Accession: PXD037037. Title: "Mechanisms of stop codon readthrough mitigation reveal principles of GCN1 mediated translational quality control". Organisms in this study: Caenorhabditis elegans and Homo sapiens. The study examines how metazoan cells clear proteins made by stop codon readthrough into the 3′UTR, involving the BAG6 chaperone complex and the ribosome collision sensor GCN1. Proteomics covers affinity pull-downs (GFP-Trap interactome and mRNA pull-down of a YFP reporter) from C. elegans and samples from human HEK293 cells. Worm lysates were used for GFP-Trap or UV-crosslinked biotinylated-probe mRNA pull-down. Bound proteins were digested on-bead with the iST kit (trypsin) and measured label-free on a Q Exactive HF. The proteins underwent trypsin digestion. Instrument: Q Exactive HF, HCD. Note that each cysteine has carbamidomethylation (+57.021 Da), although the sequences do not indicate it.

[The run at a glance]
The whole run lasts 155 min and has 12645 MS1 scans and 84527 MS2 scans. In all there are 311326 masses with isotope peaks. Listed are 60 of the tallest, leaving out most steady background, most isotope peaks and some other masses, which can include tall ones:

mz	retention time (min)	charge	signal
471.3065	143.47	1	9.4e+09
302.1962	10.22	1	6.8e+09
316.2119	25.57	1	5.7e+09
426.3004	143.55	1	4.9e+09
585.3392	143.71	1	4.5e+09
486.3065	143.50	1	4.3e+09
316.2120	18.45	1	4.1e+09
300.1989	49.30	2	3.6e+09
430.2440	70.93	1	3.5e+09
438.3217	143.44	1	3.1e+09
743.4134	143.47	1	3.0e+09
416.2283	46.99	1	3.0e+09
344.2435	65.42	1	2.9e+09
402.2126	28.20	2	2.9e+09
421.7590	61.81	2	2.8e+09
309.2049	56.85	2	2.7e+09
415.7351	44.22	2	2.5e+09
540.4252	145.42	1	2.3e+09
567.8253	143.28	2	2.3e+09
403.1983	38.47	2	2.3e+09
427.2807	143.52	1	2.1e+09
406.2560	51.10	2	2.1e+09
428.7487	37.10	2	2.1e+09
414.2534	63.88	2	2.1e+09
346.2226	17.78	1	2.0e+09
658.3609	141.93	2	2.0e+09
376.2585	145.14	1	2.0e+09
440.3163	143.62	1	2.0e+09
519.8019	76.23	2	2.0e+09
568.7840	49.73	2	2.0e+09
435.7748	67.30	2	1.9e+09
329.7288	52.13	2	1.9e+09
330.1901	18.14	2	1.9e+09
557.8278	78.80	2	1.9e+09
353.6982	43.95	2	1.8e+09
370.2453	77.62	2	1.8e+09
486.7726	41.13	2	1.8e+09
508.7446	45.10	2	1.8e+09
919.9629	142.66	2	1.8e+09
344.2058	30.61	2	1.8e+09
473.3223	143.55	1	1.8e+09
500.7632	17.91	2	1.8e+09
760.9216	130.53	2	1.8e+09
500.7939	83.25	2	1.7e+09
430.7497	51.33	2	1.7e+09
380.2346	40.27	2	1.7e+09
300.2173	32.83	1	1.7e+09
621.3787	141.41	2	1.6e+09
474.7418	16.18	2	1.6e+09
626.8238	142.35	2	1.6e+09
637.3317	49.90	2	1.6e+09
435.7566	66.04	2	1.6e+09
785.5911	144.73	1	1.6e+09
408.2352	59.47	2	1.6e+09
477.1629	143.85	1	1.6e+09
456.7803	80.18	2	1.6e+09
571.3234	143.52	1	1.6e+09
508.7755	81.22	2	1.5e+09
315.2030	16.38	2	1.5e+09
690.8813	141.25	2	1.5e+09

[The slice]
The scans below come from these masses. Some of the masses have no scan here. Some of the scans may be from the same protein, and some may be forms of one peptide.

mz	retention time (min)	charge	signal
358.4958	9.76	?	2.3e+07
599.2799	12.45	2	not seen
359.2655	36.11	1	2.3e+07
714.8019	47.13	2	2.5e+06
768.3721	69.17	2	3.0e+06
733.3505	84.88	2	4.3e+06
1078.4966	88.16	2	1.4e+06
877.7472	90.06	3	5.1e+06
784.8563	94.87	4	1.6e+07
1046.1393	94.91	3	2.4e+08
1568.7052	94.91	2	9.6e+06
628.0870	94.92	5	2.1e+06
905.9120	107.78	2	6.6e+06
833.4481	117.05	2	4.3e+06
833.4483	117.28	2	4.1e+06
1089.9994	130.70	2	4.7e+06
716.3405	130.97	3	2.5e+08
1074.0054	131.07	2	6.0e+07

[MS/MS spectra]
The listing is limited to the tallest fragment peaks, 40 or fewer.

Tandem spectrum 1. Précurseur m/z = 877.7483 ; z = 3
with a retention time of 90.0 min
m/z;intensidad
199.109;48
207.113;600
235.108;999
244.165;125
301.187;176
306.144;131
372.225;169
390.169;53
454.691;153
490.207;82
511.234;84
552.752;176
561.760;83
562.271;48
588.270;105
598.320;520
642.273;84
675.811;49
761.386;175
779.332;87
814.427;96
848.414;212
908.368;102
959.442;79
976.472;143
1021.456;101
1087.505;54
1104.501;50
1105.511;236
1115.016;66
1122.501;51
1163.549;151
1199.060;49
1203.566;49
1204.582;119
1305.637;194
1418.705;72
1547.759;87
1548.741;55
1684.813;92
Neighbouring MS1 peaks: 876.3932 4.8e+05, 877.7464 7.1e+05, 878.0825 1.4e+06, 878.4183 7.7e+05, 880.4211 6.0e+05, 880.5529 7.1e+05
Peak labels:
  244.165 y2
  301.187 y3
  372.225 y4
  598.320 y6
  761.386 y7
  848.414 y8
  976.472 y9
  1105.511 y10
  1204.582 y11
  1305.637 y12
  1418.705 y13
  1547.759 y14
  1684.813 y15
  1115.016 y20++
  1163.549 y21++
  1199.060 y22++
  235.108 b2
  306.144 b3
  959.442 y9-NH3
  1087.505 y10-H2O
  207.113 a2
  199.109 internal PT
  390.169 internal YPE
  642.273 internal PTDDNV
Proposed sequence: YAAPTDDNVHEITVEQSYPEAGPK
Confidence in the match: 0.99
From: SUPpressor (sup-36, Q94207)

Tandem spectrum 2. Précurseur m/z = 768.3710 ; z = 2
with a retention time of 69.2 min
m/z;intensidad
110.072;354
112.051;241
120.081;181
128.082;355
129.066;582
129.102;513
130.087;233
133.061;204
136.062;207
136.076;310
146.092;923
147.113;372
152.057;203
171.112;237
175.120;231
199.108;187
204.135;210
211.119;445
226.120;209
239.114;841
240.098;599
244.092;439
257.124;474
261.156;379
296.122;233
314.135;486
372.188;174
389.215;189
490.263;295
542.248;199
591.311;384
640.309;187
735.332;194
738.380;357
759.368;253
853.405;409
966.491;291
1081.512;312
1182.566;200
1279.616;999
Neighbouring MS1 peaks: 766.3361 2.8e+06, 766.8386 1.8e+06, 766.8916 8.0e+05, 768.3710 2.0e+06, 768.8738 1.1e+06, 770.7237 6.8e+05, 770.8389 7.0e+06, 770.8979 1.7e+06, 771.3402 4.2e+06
Peak labels:
  147.113 y1
  204.135 y2
  261.156 y3
  389.215 y4
  490.263 y5
  591.311 y6
  738.380 y7
  853.405 y8
  966.491 y9
  1081.512 y10
  1182.566 y11
  1279.616 y12
  640.309 y12++
  257.124 b2
  129.102 y1-H2O
  130.087 y1-NH3
  372.188 y4-NH3
  239.114 b2-H2O
  240.098 b2-NH3
  759.368 prec-H2O++
  171.112 internal PT-CO
  199.108 internal PT
  226.120 internal QP
  296.122 internal PTD-H2O
  314.135 internal PTD
  542.248 internal PTDID
  120.081 F immonium
Proposed sequence: QQPTDIDFTTQGGK
Confidence in the match: 0.99
From: Small ribosomal subunit protein uS2 (rps-0, P46769)

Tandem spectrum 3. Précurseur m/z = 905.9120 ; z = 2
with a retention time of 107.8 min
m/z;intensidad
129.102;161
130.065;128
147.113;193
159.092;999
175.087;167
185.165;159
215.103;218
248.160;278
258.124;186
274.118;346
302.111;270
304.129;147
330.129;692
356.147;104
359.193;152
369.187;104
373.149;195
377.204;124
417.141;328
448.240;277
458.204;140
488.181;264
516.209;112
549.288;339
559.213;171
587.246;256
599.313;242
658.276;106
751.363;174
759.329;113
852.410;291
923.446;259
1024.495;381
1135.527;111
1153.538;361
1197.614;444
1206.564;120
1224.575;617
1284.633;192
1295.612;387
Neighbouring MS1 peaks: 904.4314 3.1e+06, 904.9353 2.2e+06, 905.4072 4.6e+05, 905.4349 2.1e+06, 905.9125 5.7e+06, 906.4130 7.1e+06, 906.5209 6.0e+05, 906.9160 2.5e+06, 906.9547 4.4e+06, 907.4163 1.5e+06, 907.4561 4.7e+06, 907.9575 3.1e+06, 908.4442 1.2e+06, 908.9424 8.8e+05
Peak labels:
  147.113 y1
  248.160 y2
  377.204 y3
  448.240 y4
  549.288 y5
  751.363 y6
  852.410 y7
  923.446 y8
  1024.495 y9
  1153.538 y10
  1224.575 y11
  1295.612 y12
  215.103 b2
  330.129 b3
  516.209 b4
  587.246 b5
  129.102 y1-H2O
  359.193 y3-H2O
  1135.527 y10-H2O
  1206.564 y11-H2O
  258.124 internal WA
  304.129 internal TW[Oxidation]
  373.149 internal DWA
  417.141 internal DDW
  458.204 internal WAAE
  488.181 internal DDWA
  159.092 W immonium
Proposed sequence: VDDWAAETATW[Oxidation]TAETK
Confidence in the match: 0.90
From: Small ribosomal subunit protein uS2 (rps-0, P46769)

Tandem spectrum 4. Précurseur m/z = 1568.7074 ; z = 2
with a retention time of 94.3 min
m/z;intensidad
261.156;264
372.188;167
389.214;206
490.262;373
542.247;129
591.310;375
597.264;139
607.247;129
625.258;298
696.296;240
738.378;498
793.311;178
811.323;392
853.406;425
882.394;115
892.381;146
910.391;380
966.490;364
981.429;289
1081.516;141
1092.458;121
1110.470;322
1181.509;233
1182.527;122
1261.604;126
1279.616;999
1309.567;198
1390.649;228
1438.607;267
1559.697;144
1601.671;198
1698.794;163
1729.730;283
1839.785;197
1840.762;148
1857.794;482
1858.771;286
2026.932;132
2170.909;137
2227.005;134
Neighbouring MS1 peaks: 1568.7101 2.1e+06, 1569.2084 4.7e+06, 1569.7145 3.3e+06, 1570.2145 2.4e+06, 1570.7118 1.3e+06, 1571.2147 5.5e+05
Compared with scan 2, this peptide measures about 1600.67 Da heavier. Shared peaks include scan 2's y4, y5, y6, y7, y8, y9, y10 and y12. Shifted by that mass: that scan's b2 to 1857.794 (b17 here).
Peak labels:
  261.156 y3
  389.214 y4
  490.262 y5
  591.310 y6
  738.378 y7
  853.406 y8
  966.490 y9
  1081.516 y10
  1279.616 y12
  1698.794 y15
  2026.932 y18
  2227.005 y20
  625.258 b6
  696.296 b7
  811.323 b8
  910.391 b9
  981.429 b10
  1110.470 b11
  1181.509 b12
  1309.567 b13
  1438.607 b14
  1601.671 b15
  1729.730 b16
  1857.794 b17
  2170.909 b20
  372.188 y4-NH3
  1261.604 y12-H2O
  1390.649 y13-NH3
  607.247 b6-H2O
  793.311 b8-H2O
  892.381 b9-H2O
  1092.458 b11-H2O
  1839.785 b17-H2O
  1840.762 b17-NH3
  597.264 a6
  882.394 a9
  1559.697 prec-H2O++
  542.247 internal PTDID
Proposed sequence: EETGAHADVAEAQEYQQPTDIDFTTQGGK
Confidence in the match: 0.99
From: Small ribosomal subunit protein uS2 (rps-0, P46769)

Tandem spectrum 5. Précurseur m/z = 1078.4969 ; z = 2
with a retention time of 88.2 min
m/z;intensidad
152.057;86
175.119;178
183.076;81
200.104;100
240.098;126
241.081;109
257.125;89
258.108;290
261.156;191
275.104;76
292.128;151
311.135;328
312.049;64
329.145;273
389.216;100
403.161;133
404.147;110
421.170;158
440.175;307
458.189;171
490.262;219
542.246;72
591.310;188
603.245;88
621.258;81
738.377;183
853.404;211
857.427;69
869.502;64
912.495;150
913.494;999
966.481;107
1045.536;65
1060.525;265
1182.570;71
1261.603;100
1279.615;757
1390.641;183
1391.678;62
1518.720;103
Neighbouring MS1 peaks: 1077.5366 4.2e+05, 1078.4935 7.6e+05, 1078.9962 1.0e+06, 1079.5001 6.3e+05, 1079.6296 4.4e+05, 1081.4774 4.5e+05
Relative to scan 2, the neutral mass is about 620.25 Da heavier. Shared peaks include scan 2's y4, y5, y6, y7, y8, y9, y11 and y12.
Peak labels:
  261.156 y3
  389.216 y4
  490.262 y5
  591.310 y6
  738.377 y7
  853.404 y8
  966.481 y9
  1182.570 y11
  1279.615 y12
  329.145 b3
  458.189 b4
  621.258 b5
  1261.603 y12-H2O
  1390.641 y13-NH3
  1518.720 y14-NH3
  183.076 b2-H2O
  311.135 b3-H2O
  440.175 b4-H2O
  603.245 b5-H2O
  200.104 internal AQ
  240.098 internal QE-H2O
  257.125 internal QQ
  258.108 internal QE
  292.128 internal YQ
  403.161 internal QEY-H2O
  421.170 internal QEY
  542.246 internal PTDID
Proposed sequence: EAQEYQQPTDIDFTTQGGK
Confidence in the match: 0.95
From: Small ribosomal subunit protein uS2 (rps-0, P46769)

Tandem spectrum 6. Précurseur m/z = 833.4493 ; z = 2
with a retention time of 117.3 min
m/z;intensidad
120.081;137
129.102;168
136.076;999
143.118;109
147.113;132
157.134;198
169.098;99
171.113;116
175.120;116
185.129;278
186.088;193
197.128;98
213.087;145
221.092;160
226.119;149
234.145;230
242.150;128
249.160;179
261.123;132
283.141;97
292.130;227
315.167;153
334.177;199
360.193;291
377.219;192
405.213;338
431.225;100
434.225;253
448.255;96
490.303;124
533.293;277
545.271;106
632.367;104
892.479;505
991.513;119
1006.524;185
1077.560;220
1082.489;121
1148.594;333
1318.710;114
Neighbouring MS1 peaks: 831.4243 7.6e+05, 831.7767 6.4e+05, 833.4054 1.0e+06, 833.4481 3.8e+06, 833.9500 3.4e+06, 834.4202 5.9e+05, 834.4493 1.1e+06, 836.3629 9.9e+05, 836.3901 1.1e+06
Peak labels:
  147.113 y1
  234.145 y2
  434.225 y4
  533.293 y5
  632.367 y6
  892.479 y8
  1006.524 y9
  1077.560 y10
  1148.594 y11
  1318.710 y13
  185.129 b2
  405.213 b4
  129.102 y1-H2O
  157.134 a2
  377.219 a4
  143.118 internal GI-CO
  171.113 internal GI
  186.088 internal AN
  221.092 internal YG
  242.150 internal GIA
  261.123 internal PY
  283.141 internal ANP
  292.130 internal AYG
  334.177 internal YGI
  360.193 internal PYV
  136.076 Y immonium
Proposed sequence: LAYGIAANPYVVAESK
Confidence in the match: 0.99
From: ENhancer of Uncoordination (enu-3.2, Q18507)

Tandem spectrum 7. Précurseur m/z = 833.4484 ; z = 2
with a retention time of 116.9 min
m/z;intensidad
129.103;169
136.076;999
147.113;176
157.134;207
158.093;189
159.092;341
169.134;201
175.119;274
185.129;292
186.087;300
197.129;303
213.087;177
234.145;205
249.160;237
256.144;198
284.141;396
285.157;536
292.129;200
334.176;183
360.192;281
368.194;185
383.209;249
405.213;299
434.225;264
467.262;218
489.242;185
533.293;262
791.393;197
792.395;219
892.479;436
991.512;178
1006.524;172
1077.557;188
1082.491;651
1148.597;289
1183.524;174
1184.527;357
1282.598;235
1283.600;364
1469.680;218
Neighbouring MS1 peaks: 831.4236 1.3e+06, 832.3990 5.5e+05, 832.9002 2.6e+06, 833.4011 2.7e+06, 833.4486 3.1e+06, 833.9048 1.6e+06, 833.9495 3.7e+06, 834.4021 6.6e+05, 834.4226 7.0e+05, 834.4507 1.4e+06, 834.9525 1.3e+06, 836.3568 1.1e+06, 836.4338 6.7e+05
Same precursor as scan 6 and at about the same time. Shared peaks include that scan's y1, y2, y4, y5, y8, y9, y10 and y11.
Peak labels:
  147.113 y1
  234.145 y2
  434.225 y4
  533.293 y5
  892.479 y8
  1006.524 y9
  1077.557 y10
  1148.597 y11
  185.129 b2
  405.213 b4
  129.103 y1-H2O
  157.134 a2
  292.129 internal AYG
  334.176 internal YGI
  360.192 internal PYV
  136.076 Y immonium
Proposed sequence: LAYGIAANPYVVAESK
Confidence in the match: 0.99
From: ENhancer of Uncoordination (enu-3.2, Q18507)
Probable second peptide in the scan: VPWVNYDGLTSEER, 2+, precursor 832.90. Ions: y1 175.119, b2 197.129, b3 383.209, y7 791.393, y10 1183.524, y11 1282.598

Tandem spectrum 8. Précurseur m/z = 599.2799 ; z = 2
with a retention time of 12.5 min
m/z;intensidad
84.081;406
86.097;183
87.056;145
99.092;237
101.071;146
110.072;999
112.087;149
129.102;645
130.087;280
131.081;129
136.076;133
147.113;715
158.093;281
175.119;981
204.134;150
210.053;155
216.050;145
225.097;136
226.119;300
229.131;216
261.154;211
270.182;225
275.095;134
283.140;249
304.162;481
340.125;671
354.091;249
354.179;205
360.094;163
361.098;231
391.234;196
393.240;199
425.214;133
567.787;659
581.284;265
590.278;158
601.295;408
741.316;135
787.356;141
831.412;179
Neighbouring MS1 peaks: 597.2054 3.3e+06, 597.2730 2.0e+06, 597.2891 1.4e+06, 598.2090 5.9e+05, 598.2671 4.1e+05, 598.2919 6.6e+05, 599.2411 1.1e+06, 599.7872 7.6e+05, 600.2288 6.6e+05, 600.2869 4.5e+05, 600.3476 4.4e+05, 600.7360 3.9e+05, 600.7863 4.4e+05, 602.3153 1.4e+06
Peak labels: nothing assigned
Proposed sequence: not identified

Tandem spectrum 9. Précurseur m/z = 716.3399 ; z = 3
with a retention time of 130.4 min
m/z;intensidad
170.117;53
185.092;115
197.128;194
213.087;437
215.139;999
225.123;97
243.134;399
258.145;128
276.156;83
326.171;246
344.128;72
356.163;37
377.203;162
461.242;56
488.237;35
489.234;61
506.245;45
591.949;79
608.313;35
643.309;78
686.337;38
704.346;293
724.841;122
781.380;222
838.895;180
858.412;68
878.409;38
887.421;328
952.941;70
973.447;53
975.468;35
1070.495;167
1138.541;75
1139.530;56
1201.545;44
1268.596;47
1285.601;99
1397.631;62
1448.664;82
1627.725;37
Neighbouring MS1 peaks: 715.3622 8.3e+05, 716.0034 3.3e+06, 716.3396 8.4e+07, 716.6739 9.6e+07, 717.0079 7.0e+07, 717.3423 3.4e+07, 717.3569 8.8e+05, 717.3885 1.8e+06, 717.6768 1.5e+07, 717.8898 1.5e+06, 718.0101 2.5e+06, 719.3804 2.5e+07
Peak labels:
  276.156 y2
  377.203 y3
  506.245 y4
  704.346 y6
  975.468 y8
  488.237 y8++
  1138.541 y9
  1285.601 y10
  643.309 y10++
  1448.664 y11
  724.841 y11++
  781.380 y12++
  838.895 y13++
  887.421 y14++
  591.949 y14+++
  952.941 y15++
  243.134 b2
  258.145 y2-H2O
  686.337 y6-H2O
  878.409 y14-H2O++
  225.123 b2-H2O
  356.163 b3-H2O
  215.139 a2
  185.092 internal PD-CO
  213.087 internal PD
  326.171 internal PDL
  344.128 internal MPD
  489.234 internal PDLY
Proposed sequence: EIMPDLYFYRDPTETEK
Confidence in the match: 0.99
From: Small ribosomal subunit protein uS2 (rps-0, P46769)

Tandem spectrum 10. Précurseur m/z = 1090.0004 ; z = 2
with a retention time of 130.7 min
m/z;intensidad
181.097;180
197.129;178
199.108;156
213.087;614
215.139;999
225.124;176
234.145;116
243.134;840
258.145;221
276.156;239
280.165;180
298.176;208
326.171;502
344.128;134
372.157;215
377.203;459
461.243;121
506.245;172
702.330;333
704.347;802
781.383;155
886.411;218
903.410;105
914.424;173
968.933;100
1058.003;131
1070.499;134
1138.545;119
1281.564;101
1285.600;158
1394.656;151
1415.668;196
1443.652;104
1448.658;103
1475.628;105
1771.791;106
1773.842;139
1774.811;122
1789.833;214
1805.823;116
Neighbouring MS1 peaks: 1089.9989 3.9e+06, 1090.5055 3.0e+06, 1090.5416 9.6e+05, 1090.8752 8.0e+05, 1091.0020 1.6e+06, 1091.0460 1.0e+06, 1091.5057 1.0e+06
Compared with scan 9, this peptide measures about 31.99 Da heavier. Shared peaks include scan 9's y2, y3, y4, y6, y9, y10, y11 and y12++. Shifted by that mass, divided by the ion's charge: scan 9's y15++ to 968.933.
Peak labels:
  276.156 y2
  377.203 y3
  506.245 y4
  704.347 y6
  1138.545 y9
  1285.600 y10
  1448.658 y11
  781.383 y12++
  1789.833 y14
  968.933 y15++
  243.134 b2
  258.145 y2-H2O
  1771.791 y14-H2O
  886.411 y14-H2O++
  225.124 b2-H2O
  326.171 b3-CH4SO
  372.157 b3-H2O
  215.139 a2
  1058.003 prec-CH4SO++
  181.097 internal PT-H2O
  199.108 internal PT
  213.087 internal DP
Proposed sequence: EIM[Oxidation]P[Oxidation]DLYFYRDPTETEK
Confidence in the match: 0.75
From: Small ribosomal subunit protein uS2 (rps-0, P46769), if the peptide is right

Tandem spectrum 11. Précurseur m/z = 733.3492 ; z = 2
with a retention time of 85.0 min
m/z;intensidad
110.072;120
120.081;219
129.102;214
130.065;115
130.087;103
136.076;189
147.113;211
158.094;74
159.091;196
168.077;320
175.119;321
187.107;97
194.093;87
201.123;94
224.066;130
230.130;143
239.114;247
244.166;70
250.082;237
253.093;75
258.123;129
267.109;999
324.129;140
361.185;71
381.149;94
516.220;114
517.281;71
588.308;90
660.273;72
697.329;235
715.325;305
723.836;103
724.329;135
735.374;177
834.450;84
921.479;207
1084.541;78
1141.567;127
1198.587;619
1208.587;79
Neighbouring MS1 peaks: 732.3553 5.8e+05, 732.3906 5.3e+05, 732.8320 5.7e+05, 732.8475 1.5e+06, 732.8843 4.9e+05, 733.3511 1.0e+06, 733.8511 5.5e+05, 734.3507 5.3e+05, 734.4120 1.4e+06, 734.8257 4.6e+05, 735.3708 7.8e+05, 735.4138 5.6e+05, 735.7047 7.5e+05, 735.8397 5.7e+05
Peak labels:
  147.113 y1
  735.374 y6
  1208.587 y11
  258.123 b2
  129.102 y1-H2O
  130.087 y1-NH3
  230.130 a2
  159.091 W immonium
Proposed sequence: WAAETATWTAETK
Confidence in the match: 0.45
From: Small ribosomal subunit protein uS2 (rps-0, P46769), if the peptide is right

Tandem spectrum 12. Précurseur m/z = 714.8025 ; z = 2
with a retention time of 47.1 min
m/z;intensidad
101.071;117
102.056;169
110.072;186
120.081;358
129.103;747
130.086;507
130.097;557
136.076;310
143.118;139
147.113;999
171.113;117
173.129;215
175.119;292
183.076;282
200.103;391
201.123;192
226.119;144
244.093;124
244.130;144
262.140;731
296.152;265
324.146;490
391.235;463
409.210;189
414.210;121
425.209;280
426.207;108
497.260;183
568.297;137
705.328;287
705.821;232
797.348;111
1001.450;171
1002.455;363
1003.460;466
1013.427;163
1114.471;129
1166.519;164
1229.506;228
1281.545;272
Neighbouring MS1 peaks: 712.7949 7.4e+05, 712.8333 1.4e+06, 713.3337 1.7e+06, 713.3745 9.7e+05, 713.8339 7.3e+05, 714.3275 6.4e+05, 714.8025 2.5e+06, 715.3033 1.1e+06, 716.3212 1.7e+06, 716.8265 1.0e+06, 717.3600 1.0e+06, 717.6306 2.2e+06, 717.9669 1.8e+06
Peak labels:
  147.113 y1
  797.348 y6
  1013.427 y8
  1114.471 y9
  1229.506 y10
  200.103 b2
  129.103 y1-H2O
  130.086 y1-NH3
  183.076 b2-NH3
  101.071 Q immonium
  102.056 E immonium
  120.081 F immonium
Proposed sequence: AQDTSEDQEFMK
Confidence in the match: 0.90
From: Vesicle transport protein USE1 (Y110A7A.11, Q9N598)

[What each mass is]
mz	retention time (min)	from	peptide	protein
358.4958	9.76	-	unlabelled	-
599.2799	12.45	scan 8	unlabelled	-
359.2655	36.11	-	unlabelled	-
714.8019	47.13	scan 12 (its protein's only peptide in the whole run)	AQDTSEDQEFMK	Y110A7A.11 (rests on one peptide)
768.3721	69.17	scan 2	QQPTDIDFTTQGGK	rps-0
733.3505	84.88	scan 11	WAAETATWTAETK (only a guess)	rps-0, if the peptide is right
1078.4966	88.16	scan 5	EAQEYQQPTDIDFTTQGGK	rps-0
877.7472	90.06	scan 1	YAAPTDDNVHEITVEQSYPEAGPK	sup-36
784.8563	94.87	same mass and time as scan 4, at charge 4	EETGAHADVAEAQEYQQPTDIDFTTQGGK	rps-0
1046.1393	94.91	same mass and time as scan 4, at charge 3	EETGAHADVAEAQEYQQPTDIDFTTQGGK	rps-0
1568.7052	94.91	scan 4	EETGAHADVAEAQEYQQPTDIDFTTQGGK	rps-0
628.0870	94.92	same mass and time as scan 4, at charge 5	EETGAHADVAEAQEYQQPTDIDFTTQGGK	rps-0
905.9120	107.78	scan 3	VDDWAAETATW[Oxidation]TAETK	rps-0
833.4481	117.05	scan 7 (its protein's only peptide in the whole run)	LAYGIAANPYVVAESK	enu-3.2 (rests on one peptide)
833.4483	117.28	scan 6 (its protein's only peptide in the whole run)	LAYGIAANPYVVAESK	enu-3.2 (rests on one peptide)
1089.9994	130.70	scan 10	EIM[Oxidation]P[Oxidation]DLYFYRDPTETEK (uncertain)	rps-0, if the peptide is right
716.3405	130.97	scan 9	EIMPDLYFYRDPTETEK	rps-0
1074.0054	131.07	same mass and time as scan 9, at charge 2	EIMPDLYFYRDPTETEK	rps-0

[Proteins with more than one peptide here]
- Scans 2, 3, 4, 5 and 9: 5 peptides of Small ribosomal subunit protein uS2 (rps-0, P46769). These scans cover residues 201-262 of its 276 residues. Scans 10 and 11 may belong here too.